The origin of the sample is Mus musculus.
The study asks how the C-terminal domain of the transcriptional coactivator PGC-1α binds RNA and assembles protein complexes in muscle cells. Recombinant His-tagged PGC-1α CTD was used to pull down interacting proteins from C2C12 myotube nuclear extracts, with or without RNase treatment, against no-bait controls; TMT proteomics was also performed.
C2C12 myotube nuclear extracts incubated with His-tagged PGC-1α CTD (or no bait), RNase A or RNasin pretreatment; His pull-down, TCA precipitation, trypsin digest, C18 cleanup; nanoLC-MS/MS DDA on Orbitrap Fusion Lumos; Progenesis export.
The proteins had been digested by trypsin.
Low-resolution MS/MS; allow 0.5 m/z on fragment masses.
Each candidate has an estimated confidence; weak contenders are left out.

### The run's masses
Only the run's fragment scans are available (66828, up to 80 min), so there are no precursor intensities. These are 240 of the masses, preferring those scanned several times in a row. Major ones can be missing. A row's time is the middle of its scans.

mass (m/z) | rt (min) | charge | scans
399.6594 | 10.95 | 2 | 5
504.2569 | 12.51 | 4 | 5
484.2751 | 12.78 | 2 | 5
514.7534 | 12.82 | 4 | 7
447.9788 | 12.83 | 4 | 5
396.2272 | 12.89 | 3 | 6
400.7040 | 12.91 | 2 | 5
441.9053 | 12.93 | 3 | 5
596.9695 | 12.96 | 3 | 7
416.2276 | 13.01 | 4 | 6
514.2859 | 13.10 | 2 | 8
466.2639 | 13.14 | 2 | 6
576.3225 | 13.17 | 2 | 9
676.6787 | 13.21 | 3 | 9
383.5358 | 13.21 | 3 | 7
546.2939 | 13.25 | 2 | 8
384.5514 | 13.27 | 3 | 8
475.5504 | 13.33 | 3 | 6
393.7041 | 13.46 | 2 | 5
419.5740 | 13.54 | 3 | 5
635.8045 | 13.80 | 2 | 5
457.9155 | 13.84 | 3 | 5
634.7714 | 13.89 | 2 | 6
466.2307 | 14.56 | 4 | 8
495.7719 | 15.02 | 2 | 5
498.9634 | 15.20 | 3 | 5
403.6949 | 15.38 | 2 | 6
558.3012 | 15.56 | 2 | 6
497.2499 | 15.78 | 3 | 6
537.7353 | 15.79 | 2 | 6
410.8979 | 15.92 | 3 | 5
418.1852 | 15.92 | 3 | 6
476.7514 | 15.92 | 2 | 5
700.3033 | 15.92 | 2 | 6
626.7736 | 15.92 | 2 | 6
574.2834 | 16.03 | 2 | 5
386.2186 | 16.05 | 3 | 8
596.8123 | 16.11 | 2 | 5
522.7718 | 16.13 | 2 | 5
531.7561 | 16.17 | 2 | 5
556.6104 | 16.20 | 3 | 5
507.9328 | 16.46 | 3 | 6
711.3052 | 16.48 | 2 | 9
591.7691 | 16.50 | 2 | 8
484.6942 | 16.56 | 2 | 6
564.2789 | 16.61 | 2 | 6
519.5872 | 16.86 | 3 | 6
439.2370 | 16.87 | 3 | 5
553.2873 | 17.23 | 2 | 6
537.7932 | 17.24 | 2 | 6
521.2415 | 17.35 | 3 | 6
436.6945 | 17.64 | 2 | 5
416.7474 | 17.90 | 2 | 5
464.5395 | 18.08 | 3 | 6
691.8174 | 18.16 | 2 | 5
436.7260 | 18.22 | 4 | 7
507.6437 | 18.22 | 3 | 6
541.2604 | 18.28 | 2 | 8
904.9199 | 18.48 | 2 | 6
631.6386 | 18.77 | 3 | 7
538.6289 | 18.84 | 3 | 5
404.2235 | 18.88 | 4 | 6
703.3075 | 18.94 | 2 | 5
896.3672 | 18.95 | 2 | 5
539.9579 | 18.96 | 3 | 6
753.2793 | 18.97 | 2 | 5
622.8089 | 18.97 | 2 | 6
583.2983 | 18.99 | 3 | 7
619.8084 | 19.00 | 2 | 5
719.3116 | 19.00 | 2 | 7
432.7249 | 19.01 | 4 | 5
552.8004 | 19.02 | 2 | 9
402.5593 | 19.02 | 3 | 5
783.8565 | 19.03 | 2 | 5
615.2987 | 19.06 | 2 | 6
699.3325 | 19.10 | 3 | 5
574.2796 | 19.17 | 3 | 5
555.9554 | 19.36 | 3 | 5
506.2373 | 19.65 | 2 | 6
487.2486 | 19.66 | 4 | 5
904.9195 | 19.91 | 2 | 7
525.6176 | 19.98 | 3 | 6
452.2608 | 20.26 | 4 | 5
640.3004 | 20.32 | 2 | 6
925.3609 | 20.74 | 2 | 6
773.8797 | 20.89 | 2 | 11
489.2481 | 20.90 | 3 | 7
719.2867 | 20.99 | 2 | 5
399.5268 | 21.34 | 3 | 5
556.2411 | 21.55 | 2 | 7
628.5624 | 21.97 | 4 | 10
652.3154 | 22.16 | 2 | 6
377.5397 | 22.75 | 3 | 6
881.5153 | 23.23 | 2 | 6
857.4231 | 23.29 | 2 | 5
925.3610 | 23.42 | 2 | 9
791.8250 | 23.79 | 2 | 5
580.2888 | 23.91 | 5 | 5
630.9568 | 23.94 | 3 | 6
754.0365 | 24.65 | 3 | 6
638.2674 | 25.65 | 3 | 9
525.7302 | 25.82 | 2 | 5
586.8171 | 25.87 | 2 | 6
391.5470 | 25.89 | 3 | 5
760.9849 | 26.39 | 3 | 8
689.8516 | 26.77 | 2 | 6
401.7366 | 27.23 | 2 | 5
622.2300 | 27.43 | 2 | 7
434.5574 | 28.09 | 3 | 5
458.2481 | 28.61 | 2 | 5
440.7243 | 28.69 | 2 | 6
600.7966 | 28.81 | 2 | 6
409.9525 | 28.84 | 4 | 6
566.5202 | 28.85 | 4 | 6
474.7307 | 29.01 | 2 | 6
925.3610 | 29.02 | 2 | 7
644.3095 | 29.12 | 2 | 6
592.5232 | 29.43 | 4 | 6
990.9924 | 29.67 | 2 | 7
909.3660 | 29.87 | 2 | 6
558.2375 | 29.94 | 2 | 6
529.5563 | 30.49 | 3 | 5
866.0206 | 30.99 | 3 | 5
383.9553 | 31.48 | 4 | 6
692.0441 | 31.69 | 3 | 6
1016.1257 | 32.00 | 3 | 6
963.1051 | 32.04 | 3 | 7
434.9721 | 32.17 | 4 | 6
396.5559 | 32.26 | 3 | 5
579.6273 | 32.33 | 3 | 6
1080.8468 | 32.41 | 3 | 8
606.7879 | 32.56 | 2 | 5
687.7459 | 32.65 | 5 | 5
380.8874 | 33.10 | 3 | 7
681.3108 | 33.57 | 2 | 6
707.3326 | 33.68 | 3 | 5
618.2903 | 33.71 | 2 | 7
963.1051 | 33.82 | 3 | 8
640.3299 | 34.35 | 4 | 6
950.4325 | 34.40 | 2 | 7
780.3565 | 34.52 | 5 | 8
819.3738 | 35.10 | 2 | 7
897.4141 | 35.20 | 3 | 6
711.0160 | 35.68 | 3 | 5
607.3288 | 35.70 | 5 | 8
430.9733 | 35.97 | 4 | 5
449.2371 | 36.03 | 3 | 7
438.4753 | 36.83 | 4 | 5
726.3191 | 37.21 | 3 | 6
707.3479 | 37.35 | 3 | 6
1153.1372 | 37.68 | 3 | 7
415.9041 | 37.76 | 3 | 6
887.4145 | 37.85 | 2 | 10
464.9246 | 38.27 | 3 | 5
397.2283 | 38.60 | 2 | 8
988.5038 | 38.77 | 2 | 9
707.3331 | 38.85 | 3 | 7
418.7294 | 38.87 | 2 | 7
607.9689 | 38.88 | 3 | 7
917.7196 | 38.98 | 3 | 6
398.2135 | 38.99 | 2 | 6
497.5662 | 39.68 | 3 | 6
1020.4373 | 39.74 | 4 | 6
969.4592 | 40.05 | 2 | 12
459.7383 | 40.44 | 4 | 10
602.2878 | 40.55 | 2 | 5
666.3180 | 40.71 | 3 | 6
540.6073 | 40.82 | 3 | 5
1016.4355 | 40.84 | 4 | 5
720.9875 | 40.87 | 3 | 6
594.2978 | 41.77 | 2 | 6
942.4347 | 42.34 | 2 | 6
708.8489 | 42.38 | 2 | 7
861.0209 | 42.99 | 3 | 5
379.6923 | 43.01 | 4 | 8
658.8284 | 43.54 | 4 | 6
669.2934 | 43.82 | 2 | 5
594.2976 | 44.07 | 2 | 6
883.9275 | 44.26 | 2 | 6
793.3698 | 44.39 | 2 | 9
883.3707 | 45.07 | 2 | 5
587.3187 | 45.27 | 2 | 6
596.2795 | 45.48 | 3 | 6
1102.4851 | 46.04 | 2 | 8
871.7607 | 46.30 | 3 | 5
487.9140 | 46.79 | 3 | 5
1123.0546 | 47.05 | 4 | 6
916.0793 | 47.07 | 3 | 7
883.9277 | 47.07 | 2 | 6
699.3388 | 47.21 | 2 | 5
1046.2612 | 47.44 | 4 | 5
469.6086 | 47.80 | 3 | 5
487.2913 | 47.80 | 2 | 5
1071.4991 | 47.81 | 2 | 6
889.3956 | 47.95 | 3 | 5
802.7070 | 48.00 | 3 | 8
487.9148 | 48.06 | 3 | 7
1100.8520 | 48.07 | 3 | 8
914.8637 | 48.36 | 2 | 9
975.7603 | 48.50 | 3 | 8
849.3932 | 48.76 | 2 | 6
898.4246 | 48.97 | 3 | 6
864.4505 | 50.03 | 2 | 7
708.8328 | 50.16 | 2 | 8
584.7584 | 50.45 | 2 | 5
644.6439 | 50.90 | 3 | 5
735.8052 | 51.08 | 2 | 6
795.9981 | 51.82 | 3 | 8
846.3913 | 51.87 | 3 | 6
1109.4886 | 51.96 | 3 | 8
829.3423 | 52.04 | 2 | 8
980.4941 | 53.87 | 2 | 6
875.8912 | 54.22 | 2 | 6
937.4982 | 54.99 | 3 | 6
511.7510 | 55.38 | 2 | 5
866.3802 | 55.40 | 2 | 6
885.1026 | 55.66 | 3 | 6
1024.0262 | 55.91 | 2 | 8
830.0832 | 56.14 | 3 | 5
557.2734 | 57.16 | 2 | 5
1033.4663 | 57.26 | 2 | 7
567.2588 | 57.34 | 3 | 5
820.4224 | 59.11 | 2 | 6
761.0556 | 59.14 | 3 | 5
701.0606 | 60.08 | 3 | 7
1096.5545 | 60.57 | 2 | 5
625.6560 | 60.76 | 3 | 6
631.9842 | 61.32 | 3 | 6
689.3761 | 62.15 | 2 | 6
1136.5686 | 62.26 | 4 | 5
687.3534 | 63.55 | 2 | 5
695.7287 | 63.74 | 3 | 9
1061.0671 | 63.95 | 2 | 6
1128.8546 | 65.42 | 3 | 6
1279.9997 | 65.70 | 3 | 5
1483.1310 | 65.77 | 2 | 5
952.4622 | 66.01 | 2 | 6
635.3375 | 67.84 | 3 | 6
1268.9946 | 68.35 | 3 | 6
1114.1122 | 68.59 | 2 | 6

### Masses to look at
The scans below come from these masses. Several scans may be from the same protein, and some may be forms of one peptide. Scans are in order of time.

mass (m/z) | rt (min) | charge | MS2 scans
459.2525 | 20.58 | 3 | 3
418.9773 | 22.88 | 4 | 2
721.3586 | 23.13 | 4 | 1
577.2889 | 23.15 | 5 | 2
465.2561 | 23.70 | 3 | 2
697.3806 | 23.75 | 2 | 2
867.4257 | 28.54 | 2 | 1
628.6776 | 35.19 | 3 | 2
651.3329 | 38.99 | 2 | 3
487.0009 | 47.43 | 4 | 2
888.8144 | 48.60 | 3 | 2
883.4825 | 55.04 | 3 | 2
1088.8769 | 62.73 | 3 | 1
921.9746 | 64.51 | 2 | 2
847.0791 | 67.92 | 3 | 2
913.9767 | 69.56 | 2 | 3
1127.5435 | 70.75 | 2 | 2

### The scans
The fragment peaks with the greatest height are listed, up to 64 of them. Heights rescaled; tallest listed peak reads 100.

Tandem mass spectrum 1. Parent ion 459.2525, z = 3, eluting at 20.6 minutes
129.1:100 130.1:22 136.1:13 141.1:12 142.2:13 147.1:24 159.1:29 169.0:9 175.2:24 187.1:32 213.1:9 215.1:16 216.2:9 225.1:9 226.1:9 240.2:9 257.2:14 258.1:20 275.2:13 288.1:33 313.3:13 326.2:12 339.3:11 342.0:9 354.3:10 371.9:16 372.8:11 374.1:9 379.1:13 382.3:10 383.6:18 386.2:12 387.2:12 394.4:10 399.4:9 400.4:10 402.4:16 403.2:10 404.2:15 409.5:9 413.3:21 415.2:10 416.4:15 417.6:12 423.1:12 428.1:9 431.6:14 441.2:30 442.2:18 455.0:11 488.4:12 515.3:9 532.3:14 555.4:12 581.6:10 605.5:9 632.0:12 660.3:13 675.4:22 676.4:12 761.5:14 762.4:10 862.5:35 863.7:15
Proposed peptide: ITGEITTKQEQK
Confidence: 99%
Other possibilities: nothing close
Assigned peaks: 129.1 y1-H2O, 147.1 y1, 187.1 a2, 215.1 b2, 257.2 y2-H2O, 275.2 y2, 288.1 y7^3, 386.2 y3-H2O, 404.2 y3, 488.4 y8^2, 515.3 y4-NH3, 532.3 y4, 581.6 y10^2, 632.0 y11^2, 660.3 y5, 761.5 y6, 862.5 y7, 863.7 y7 isotope

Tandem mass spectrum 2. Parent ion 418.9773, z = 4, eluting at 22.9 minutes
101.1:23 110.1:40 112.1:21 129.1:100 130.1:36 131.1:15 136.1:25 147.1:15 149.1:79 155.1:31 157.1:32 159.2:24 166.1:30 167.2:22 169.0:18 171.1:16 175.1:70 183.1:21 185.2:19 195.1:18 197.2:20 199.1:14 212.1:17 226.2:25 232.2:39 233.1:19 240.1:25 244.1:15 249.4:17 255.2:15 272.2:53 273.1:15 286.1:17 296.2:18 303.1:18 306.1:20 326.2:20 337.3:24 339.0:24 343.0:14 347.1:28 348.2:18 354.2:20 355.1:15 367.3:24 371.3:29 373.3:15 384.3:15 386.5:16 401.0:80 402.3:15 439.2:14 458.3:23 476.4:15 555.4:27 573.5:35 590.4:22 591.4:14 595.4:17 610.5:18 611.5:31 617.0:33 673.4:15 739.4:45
Proposed peptide: QQSPSPIRHSPSPVR
Confidence: 90%
Other possibilities: nothing close
Assigned peaks: 101.1 a1, 110.1 immonium H, 157.1 y1-H2O, 175.1 y1, 240.1 b2-NH3, 326.2 b3-H2O, 371.3 y3, 458.3 y4, 555.4 y5, 573.5 y10^2, 617.0 y11^2

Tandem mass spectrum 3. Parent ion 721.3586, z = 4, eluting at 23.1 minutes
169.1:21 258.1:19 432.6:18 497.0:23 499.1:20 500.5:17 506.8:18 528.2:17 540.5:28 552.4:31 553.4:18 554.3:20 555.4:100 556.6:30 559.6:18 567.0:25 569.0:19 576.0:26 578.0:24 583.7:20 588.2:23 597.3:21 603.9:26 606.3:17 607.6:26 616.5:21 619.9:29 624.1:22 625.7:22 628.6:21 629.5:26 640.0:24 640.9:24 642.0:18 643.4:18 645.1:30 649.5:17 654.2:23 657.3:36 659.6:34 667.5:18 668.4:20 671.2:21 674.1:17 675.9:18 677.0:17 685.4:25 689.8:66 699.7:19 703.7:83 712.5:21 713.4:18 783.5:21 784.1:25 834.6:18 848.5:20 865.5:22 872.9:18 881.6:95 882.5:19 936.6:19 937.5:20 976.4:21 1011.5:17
Proposed peptide: QGPVSHSATQQPVTADKQQSHDPVSPR
Confidence: 90%
Other possibilities: nothing close
Assigned peaks: 555.4 y5, 556.6 y5 isotope, 576.0 y10^2, 588.2 y16^3 or b6-H2O, 606.3 b6, 640.0 y11^2, 659.6 b13^2, 783.5 y14^2, 865.5 b9, 881.6 y16^2, 976.4 b10-NH3

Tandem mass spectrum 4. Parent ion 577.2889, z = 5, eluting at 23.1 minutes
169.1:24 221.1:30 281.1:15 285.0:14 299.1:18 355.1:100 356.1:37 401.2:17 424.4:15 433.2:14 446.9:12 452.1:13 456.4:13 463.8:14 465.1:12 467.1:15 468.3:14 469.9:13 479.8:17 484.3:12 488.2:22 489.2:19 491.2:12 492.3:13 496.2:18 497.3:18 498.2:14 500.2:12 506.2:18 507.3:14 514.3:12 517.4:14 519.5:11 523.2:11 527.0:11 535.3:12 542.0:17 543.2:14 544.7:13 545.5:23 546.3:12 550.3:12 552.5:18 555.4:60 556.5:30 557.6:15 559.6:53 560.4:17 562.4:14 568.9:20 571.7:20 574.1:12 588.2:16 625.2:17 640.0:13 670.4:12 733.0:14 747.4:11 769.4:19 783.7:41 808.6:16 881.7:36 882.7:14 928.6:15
The same neutral mass as scan 3, in a different charge state and at about the same time. Shared peaks include scan 3's y5, y14^2 and y16^2.
Proposed peptide: QGPVSHSATQQPVTADKQQSHDPVSPR
Confidence: 90%
Other possibilities: nothing close
Assigned peaks: 433.2 b9^2, 555.4 y5, 670.4 y6, 733.0 y13^2, 747.4 b8-NH3, 783.7 y14^2, 881.7 y16^2

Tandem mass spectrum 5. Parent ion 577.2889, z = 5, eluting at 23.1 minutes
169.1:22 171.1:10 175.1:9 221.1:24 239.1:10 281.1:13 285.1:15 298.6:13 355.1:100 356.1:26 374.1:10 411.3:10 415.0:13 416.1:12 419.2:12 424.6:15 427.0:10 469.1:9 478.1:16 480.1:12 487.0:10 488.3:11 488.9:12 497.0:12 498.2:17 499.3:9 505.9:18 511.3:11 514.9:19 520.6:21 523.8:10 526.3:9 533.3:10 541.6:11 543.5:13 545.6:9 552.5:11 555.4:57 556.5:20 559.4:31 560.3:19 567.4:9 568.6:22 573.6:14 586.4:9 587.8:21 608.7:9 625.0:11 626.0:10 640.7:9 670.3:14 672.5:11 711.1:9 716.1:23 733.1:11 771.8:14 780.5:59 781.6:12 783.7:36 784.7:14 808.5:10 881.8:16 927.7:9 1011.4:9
Same precursor as scan 4 and at about the same time. Shared peaks include that scan's y5, y6, y13^2, y14^2 and y16^2.
Proposed peptide: QGPVSHSATQQPVTADKQQSHDPVSPR
Confidence: 90%
Other possibilities: nothing close
Assigned peaks: 175.1 y1, 555.4 y5, 556.5 y5 isotope, 670.3 y6, 733.1 y13^2, 783.7 y14^2, 881.8 y16^2

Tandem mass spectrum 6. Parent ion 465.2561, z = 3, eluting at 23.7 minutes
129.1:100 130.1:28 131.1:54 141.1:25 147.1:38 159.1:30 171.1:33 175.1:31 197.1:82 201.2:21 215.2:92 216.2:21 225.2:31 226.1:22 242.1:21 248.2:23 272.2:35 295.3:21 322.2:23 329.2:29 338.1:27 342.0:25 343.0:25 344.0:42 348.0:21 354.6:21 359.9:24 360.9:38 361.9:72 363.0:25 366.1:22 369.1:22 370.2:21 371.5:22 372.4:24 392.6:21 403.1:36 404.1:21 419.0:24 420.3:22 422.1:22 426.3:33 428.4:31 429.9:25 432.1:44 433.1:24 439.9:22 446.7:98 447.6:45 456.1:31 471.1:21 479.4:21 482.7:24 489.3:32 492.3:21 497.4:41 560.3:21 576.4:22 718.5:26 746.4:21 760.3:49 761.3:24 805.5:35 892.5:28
Proposed peptide: ELSATSSTQKITK
Confidence: 99%
Other possibilities: nothing close
Assigned peaks: 129.1 y1-H2O, 147.1 y1, 215.2 a2, 225.2 b2-H2O, 248.2 y2, 295.3 b6^2, 359.9 y6^2, 403.1 y7^2, 446.7 y8^2, 489.3 y4, 497.4 y9^2, 576.4 y11^2, 718.5 y6, 805.5 y7, 892.5 y8

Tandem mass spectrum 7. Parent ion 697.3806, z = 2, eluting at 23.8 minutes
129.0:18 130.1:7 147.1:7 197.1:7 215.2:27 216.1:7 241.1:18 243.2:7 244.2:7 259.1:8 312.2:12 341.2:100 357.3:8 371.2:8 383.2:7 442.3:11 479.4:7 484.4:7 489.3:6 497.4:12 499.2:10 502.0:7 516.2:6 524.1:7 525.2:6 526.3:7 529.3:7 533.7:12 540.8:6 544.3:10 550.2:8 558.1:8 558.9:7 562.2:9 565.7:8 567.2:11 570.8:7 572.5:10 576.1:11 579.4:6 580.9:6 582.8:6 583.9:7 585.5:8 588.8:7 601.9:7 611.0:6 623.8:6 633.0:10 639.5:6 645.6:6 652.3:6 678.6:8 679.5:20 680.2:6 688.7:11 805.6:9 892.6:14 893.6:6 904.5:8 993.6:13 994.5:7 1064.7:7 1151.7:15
The same neutral mass as scan 6, at another charge and at about the same time. The peaks in common include scan 6's y1, y4, y7, y8 and y9^2.
Proposed peptide: ELSATSSTQKITK
Confidence: 99%
Other possibilities: nothing close
Assigned peaks: 129.0 y1-H2O, 147.1 y1, 215.2 a2, 243.2 b2, 312.2 b3-H2O, 383.2 b4-H2O, 484.4 b5-H2O, 489.3 y4, 497.4 y9^2, 633.0 y12^2, 688.7 p-H2O^2, 805.6 y7, 892.6 y8, 893.6 y8 isotope, 993.6 y9, 994.5 y9 isotope, 1064.7 y10, 1151.7 y11

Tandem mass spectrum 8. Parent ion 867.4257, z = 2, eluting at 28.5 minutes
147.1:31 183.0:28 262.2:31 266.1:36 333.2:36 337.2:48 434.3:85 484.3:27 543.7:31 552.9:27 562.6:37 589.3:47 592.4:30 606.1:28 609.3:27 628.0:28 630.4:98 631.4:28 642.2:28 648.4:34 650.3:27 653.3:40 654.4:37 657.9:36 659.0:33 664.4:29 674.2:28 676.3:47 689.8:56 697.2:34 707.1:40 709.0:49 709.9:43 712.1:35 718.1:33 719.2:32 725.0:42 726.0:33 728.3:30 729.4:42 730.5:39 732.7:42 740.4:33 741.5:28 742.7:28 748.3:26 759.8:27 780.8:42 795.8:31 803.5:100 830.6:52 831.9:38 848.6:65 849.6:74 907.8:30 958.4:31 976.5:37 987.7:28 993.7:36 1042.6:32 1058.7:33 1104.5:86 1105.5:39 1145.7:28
Proposed peptide: [-17.0265]-QGPVSHSATQQPVTADK
Confidence: 99%
Other possibilities: nothing close
Assigned peaks: 147.1 y1, 262.2 y2, 266.1 b3, 333.2 y3, 434.3 y4, 552.9 b11^2, 589.3 b6, 630.4 y6, 631.4 y6 isotope, 676.3 b7, 729.4 b8-H2O, 976.5 b10, 987.7 y9, 1058.7 y10, 1104.5 b11, 1105.5 b11 isotope, 1145.7 y11

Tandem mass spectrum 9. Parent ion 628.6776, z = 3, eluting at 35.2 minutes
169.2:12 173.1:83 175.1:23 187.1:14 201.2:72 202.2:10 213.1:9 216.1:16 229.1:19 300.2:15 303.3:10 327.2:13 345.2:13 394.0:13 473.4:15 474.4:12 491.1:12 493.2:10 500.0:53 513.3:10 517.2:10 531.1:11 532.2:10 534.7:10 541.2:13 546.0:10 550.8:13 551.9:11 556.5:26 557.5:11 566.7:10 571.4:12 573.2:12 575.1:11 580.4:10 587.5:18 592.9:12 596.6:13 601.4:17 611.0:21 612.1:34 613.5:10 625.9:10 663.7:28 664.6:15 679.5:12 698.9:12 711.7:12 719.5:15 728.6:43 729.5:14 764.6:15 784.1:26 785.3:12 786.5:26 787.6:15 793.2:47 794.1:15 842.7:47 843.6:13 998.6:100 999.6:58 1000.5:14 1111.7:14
Proposed peptide: SLVEESQLPDGKKGLQR
Confidence: 99%
Other possibilities: nothing close
Assigned peaks: 173.1 a2, 175.1 y1, 201.2 b2, 300.2 b3, 303.3 y2, 394.0 y7^2, 473.4 y4, 500.0 y9^2, 556.5 y10^2, 601.4 y5, 728.6 y13^2, 729.5 y6, 786.5 y7, 787.6 y7 isotope, 793.2 y14^2, 842.7 y15^2, 998.6 y9, 999.6 y9 isotope, 1111.7 y10

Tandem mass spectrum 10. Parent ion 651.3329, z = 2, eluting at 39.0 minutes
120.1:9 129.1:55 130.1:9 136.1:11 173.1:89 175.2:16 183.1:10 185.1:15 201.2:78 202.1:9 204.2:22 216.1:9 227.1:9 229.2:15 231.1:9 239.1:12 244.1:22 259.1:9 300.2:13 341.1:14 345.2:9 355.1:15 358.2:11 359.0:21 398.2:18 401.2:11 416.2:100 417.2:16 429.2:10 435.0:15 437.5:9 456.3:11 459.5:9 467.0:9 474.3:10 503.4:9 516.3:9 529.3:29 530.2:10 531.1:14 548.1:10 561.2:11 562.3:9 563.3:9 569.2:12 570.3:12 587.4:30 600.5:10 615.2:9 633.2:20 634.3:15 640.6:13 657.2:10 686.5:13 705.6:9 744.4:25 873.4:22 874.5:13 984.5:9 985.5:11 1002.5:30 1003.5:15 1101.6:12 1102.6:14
Relative to scan 9, the neutral mass is about 582.36 Da lighter. Shared peaks include scan 9's b2 and b3. Moved by the same mass, divided by the ion's charge: scan 9's y7 to 204.2 (y2 here), y9 to 416.2 (y4 here), y10 to 529.3 (y5 here), y13^2 to 437.5 (y8^2 here).
Proposed peptide: SLVEESQLPDGK
Confidence: 99%
Other possibilities: nothing close
Assigned peaks: 129.1 y1-H2O, 173.1 a2, 183.1 b2-H2O, 201.2 b2, 204.2 y2, 300.2 b3, 398.2 y4-H2O, 401.2 a4, 416.2 y4, 417.2 y4 isotope, 429.2 b4, 437.5 y8^2, 529.3 y5, 530.2 y5 isotope, 744.4 y7, 873.4 y8, 874.5 y8 isotope, 984.5 y9-H2O, 985.5 y9-NH3, 1002.5 y9, 1003.5 y9 isotope, 1101.6 y10

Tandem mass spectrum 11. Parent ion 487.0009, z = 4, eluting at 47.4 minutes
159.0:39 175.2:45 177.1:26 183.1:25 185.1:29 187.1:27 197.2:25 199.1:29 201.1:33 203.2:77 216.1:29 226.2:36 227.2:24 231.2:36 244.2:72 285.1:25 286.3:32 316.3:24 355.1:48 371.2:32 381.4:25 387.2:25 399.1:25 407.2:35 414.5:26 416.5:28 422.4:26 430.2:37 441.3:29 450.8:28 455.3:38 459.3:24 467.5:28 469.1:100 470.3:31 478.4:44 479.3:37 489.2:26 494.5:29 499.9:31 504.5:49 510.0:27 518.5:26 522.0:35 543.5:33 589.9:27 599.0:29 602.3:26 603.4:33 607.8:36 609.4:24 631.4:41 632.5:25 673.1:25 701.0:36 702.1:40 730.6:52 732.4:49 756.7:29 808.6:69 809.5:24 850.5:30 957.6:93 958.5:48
Proposed peptide: TEVSQWEKPKEWLER
Confidence: 99%
Other possibilities: nothing close
Assigned peaks: 159.0 immonium W, 175.2 y1, 203.2 a2, 231.2 b2, 543.5 y8^2 or b9^2, 603.4 y4, 607.8 y9^2 or b10^2, 701.0 y10^2, 732.4 y5, 808.6 y12^2, 957.6 y7, 958.5 y7 isotope

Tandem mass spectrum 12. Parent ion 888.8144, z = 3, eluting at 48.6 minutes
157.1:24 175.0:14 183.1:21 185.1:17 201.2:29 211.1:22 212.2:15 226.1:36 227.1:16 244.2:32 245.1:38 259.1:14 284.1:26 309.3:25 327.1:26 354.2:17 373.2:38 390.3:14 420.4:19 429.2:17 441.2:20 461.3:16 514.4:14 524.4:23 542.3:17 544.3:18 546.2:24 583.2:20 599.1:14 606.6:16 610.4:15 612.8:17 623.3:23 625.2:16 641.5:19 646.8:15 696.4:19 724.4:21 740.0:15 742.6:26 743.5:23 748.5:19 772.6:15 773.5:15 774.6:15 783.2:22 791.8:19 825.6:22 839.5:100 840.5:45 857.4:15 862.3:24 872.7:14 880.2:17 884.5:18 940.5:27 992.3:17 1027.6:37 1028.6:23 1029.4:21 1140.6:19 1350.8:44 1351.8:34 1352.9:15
Proposed peptide: ISTPQTNTVPM[+15.9949]KPLISTPPVSSQPK
Confidence: 90%
Other possibilities: nothing close
Assigned peaks: 183.1 b2-H2O, 201.2 b2, 226.1 y2-H2O, 244.2 y2, 354.2 y3-H2O, 420.4 y8^2, 514.4 y10^2, 546.2 y5, 610.4 b6-H2O, 724.4 b7-H2O or y7-H2O, 740.0 y14^2, 742.6 y7 or b7, 839.5 y8, 840.5 y8 isotope, 862.3 y16^2, 940.5 y9, 1027.6 y10, 1028.6 y10 isotope, 1140.6 y11, 1350.8 y13, 1351.8 y13 isotope

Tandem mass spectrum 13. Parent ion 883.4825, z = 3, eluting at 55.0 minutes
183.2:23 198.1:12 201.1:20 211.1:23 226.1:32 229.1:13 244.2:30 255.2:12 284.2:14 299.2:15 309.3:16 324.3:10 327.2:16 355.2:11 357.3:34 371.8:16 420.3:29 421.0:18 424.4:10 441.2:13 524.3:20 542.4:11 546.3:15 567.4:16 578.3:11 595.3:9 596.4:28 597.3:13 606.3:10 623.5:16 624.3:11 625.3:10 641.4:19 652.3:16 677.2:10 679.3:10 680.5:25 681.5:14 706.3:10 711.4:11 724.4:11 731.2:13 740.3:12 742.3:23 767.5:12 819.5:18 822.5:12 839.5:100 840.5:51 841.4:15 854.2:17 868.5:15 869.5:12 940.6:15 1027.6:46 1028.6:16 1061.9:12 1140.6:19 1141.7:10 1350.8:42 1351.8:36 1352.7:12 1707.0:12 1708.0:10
Against scan 12, the neutral mass is about 16.00 Da lighter. Recurring here: that scan's y5, y8, y8^2, y9, y10, y11, y13 and y14^2. Shifted by that mass, divided by the ion's charge: scan 12's y16^2 to 854.2.
Proposed peptide: ISTPQTNTVPMKPLISTPPVSSQPK
Confidence: 98%
Other possibilities: nothing close
Assigned peaks: 183.2 b2-H2O, 201.1 b2, 226.1 y2-H2O, 244.2 y2, 284.2 b3-H2O, 355.2 y3-NH3, 371.8 y7^2 or b7^2, 420.3 y8^2, 441.2 y4-H2O, 546.3 y5, 724.4 y7-H2O or b7-H2O, 740.3 y14^2, 742.3 b7 or y7, 822.5 y8-NH3, 839.5 y8, 840.5 y8 isotope, 854.2 y16^2, 940.6 y9, 1027.6 y10, 1028.6 y10 isotope, 1061.9 y20^2, 1140.6 y11, 1141.7 y11 isotope, 1350.8 y13, 1351.8 y13 isotope, 1707.0 y16, 1708.0 y16 isotope

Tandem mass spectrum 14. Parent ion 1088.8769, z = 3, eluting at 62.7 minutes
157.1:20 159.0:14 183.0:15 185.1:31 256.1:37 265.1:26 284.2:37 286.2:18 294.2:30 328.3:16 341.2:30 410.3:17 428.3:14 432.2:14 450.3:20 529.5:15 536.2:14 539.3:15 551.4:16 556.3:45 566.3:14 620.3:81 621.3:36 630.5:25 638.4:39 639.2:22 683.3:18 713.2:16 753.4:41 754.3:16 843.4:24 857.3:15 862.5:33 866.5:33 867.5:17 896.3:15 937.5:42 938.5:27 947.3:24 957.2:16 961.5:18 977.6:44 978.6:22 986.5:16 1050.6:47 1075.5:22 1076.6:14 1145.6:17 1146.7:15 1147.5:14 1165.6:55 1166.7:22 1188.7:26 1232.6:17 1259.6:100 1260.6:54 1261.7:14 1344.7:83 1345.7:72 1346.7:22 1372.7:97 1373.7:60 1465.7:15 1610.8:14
Proposed peptide: VNVENTATSTILNINEC[+57.0215]VRSDSGPYPLTAK as its M+1 isotope
Confidence: 25%
Other possibilities: VNVENTATSTILN[+0.9840]INEC[+57.0215]VRSDSGPYPLTAK - 5%; VNVENTATSTILNIN[+0.9840]EC[+57.0215]VRSDSGPYPLTAK - 5%
Assigned peaks, taking the likeliest candidate: 265.1 y5^2, 432.2 y4, 529.5 y5, 539.3 b5-NH3, 556.3 b5, 857.3 b16^2, 937.5 b17^2

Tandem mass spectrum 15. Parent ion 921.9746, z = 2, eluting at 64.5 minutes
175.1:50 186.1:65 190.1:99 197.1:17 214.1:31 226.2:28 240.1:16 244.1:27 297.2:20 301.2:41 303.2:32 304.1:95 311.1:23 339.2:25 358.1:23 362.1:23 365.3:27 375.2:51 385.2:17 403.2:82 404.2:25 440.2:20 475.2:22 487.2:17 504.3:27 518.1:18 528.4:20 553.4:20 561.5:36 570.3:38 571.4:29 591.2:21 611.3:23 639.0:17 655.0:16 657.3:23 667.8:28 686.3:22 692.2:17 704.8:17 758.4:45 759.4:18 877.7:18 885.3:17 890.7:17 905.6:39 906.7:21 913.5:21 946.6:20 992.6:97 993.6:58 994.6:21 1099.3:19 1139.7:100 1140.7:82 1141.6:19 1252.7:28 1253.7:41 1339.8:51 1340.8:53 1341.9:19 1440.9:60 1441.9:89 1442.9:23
Proposed peptide: [+42.0106]-M[+15.9949]NVTSLFSFTSPAVKR
Confidence: 99%
Other possibilities: nothing close
Assigned peaks: 175.1 y1, 190.1 b1, 303.2 y2, 304.1 b2, 375.2 a3, 385.2 y3-NH3 or b3-H2O, 403.2 b3, 404.2 b3 isotope, 487.2 b4-NH3, 504.3 b4, 553.4 y5-NH3, 570.3 y5, 591.2 b5, 657.3 y6, 686.3 b6-H2O, 758.4 y7, 759.4 y7 isotope, 905.6 y8, 906.7 y8 isotope, 992.6 y9, 993.6 y9 isotope, 1139.7 y10, 1140.7 y10 isotope, 1252.7 y11, 1339.8 y12, 1340.8 y12 isotope, 1440.9 y13

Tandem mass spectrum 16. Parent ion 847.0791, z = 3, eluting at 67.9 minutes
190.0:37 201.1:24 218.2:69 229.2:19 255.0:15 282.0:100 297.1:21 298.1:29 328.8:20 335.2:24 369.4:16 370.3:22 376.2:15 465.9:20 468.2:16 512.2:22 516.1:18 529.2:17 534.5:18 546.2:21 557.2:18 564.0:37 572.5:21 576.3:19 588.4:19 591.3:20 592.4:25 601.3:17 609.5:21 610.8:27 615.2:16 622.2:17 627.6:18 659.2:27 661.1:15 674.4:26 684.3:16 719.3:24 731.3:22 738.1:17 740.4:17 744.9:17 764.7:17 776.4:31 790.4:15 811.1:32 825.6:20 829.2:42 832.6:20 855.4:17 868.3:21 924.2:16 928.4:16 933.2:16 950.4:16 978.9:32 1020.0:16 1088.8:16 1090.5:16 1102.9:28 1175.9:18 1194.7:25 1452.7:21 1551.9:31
Proposed peptide: [+42.0106]-M[+15.9949]EGEAVEAIVEESETFIKGKER
Confidence: 90%
Other possibilities: nothing close
Assigned peaks: 190.0 b1, 376.2 b3, 576.3 b5, 776.4 y13^2, 868.3 y15^2, 924.2 y16-H2O^2, 933.2 y16^2, 978.9 y8, 1175.9 y21^2, 1194.7 y10, 1452.7 y12, 1551.9 y13

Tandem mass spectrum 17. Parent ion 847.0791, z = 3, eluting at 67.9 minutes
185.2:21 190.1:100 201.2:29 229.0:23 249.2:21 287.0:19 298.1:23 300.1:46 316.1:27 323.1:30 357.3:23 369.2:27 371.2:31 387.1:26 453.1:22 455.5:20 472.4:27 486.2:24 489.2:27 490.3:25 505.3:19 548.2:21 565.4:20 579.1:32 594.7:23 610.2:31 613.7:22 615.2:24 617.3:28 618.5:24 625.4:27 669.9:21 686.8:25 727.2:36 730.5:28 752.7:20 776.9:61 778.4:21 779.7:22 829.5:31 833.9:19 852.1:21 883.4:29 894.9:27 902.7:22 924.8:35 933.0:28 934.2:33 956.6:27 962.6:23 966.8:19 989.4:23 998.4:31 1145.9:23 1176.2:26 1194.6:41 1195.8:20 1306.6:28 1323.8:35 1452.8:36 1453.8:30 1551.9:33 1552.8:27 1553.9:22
The same precursor as scan 16 and at about the same time. The peaks in common include scan 16's b1, y10, y12, y13, y13^2 and y16^2.
Proposed peptide: [+42.0106]-M[+15.9949]EGEAVEAIVEESETFIKGKER
Confidence: 99%
Other possibilities: nothing close
Assigned peaks: 190.1 b1, 472.4 y4-NH3, 489.2 y4, 505.3 b4, 548.2 a5, 727.2 y12^2, 730.5 y6, 776.9 y13^2, 933.0 y16^2, 1194.6 y10, 1195.8 y10 isotope, 1323.8 y11, 1452.8 y12, 1453.8 y12 isotope, 1551.9 y13, 1552.8 y13 isotope

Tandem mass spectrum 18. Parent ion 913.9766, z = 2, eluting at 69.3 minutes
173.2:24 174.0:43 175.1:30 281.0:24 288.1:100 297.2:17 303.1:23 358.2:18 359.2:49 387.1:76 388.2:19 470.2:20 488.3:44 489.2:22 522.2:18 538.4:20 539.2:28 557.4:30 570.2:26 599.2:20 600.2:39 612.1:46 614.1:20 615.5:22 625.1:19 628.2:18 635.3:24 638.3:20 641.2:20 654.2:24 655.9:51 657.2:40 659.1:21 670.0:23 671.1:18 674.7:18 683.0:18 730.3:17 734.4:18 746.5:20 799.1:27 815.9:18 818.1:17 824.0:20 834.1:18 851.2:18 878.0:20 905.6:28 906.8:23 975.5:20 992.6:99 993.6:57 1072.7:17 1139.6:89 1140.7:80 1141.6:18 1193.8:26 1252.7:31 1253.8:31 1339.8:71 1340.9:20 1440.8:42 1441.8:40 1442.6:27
Compared with scan 15, the neutral mass is about 16.00 Da lighter. Shared peaks include that scan's y2, y6, y9, y10, y11, y12 and y13. Shifted by that mass: scan 15's b1 to 174.0, b2 to 288.1, b3 to 387.1, b4 to 488.3.
Proposed peptide: [+42.0106]-MNVTSLFSFTSPAVKR
Confidence: 99%
Other possibilities: nothing close
Assigned peaks: 174.0 b1, 288.1 b2, 303.1 y2, 359.2 a3, 387.1 b3, 388.2 b3 isotope, 470.2 b4-H2O, 488.3 b4, 657.2 y6, 975.5 y9-NH3, 992.6 y9, 993.6 y9 isotope, 1139.6 y10, 1140.7 y10 isotope, 1252.7 y11, 1253.8 y11 isotope, 1339.8 y12, 1340.9 y12 isotope, 1440.8 y13, 1441.8 y13 isotope

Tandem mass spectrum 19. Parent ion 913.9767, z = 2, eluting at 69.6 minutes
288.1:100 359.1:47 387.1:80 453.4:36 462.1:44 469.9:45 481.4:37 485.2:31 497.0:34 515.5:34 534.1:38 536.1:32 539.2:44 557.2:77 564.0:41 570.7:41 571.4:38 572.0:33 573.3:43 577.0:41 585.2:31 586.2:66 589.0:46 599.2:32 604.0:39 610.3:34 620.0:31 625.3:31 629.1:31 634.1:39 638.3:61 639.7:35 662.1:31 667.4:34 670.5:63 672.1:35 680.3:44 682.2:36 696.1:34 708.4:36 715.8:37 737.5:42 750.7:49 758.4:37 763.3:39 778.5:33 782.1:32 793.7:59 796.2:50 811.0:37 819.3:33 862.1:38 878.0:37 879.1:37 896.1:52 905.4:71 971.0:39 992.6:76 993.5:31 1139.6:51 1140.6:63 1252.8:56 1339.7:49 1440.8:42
The same precursor as scan 18 and at about the same time. The peaks in common include that scan's b2, b3, y9, y10, y11, y12 and y13.
Proposed peptide: [+42.0106]-MNVTSLFSFTSPAVKR
Confidence: 99%
Other possibilities: nothing close
Assigned peaks: 288.1 b2, 359.1 a3, 387.1 b3, 453.4 y8^2, 497.0 y9^2, 670.5 y12^2, 758.4 y7, 992.6 y9, 993.5 y9 isotope, 1139.6 y10, 1252.8 y11, 1339.7 y12, 1440.8 y13

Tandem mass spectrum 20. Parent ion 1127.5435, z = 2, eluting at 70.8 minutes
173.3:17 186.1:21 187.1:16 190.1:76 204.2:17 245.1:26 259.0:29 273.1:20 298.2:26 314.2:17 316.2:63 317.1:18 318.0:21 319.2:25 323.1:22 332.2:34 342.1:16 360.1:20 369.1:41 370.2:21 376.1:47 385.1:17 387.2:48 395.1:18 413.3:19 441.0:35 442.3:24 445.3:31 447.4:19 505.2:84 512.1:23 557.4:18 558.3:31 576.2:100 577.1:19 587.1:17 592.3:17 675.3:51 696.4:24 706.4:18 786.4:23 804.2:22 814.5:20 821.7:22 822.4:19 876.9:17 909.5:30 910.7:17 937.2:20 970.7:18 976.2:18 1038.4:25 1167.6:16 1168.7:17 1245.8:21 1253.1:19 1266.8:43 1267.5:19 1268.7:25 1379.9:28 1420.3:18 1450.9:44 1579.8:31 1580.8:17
Compared with scan 16, this peptide measures about 285.14 Da lighter. Recurring here: scan 16's b1, b3 and b5. Shifted by that mass: scan 16's y10 to 909.5 (y8 here), y12 to 1167.6 (y10 here), y13 to 1266.8 (y11 here).
Proposed peptide: [+42.0106]-M[+15.9949]EGEAVEAIVEESETFIKGK
Confidence: 99%
Other possibilities: nothing close
Assigned peaks: 186.1 y2-H2O, 190.1 b1, 204.2 y2, 314.2 y3-H2O, 319.2 b2, 332.2 y3, 376.1 b3, 445.3 y4, 505.2 b4, 558.3 b5-H2O, 576.2 b5, 577.1 b5 isotope, 592.3 y5, 675.3 b6, 786.4 b7-H2O, 804.2 b7, 822.4 y7, 909.5 y8, 910.7 y8 isotope, 1038.4 y9, 1167.6 y10, 1266.8 y11, 1379.9 y12, 1450.9 y13, 1579.8 y14, 1580.8 y14 isotope

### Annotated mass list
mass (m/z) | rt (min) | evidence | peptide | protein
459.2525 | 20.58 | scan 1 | ITGEITTKQEQK | Ttn
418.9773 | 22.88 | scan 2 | QQSPSPIRHSPSPVR | Ttn
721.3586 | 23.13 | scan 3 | QGPVSHSATQQPVTADKQQSHDPVSPR | Wac
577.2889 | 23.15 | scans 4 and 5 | QGPVSHSATQQPVTADKQQSHDPVSPR | Wac
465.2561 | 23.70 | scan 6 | ELSATSSTQKITK | Ttn
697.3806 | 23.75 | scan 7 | ELSATSSTQKITK | Ttn
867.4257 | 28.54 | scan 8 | [-17.0265]-QGPVSHSATQQPVTADK | Wac
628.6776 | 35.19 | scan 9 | SLVEESQLPDGKKGLQR | Ttn
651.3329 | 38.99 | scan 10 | SLVEESQLPDGK | Ttn
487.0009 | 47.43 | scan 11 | TEVSQWEKPKEWLER | Wac
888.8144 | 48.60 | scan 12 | ISTPQTNTVPM[+15.9949]KPLISTPPVSSQPK | Wac
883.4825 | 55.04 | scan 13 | ISTPQTNTVPMKPLISTPPVSSQPK | Wac
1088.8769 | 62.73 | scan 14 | VNVENTATSTILNINEC[+57.0215]VRSDSGPYPLTAK as its M+1 isotope (only a guess) | Ttn, if the peptide is right
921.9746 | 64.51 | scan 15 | [+42.0106]-M[+15.9949]NVTSLFSFTSPAVKR | Smad1
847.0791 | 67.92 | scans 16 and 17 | [+42.0106]-M[+15.9949]EGEAVEAIVEESETFIKGKER | Ctcf
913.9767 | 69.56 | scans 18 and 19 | [+42.0106]-MNVTSLFSFTSPAVKR | Smad1
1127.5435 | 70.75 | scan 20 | [+42.0106]-M[+15.9949]EGEAVEAIVEESETFIKGK | Ctcf

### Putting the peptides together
- Scans 1, 2, 6, 7, 9 and 10: 5 peptides of Titin (Ttn, A2ASS6). These scans cover residues 279-293, 538-549, 846-858 and 1805-1821 of its 35213 residues. Scan 14 may belong here too.
- Scans 3, 4, 5, 8, 11, 12 and 13: 4 peptides of WW domain-containing adapter protein with coiled-coil (Wac, Q924H7). These scans cover residues 152-166, 455-479 and 487-513 of its 646 residues.
- Scans 16, 17 and 20: 2 peptides of Transcriptional repressor CTCF (Ctcf, Q61164). These scans cover residues 1-22 of its 736 residues.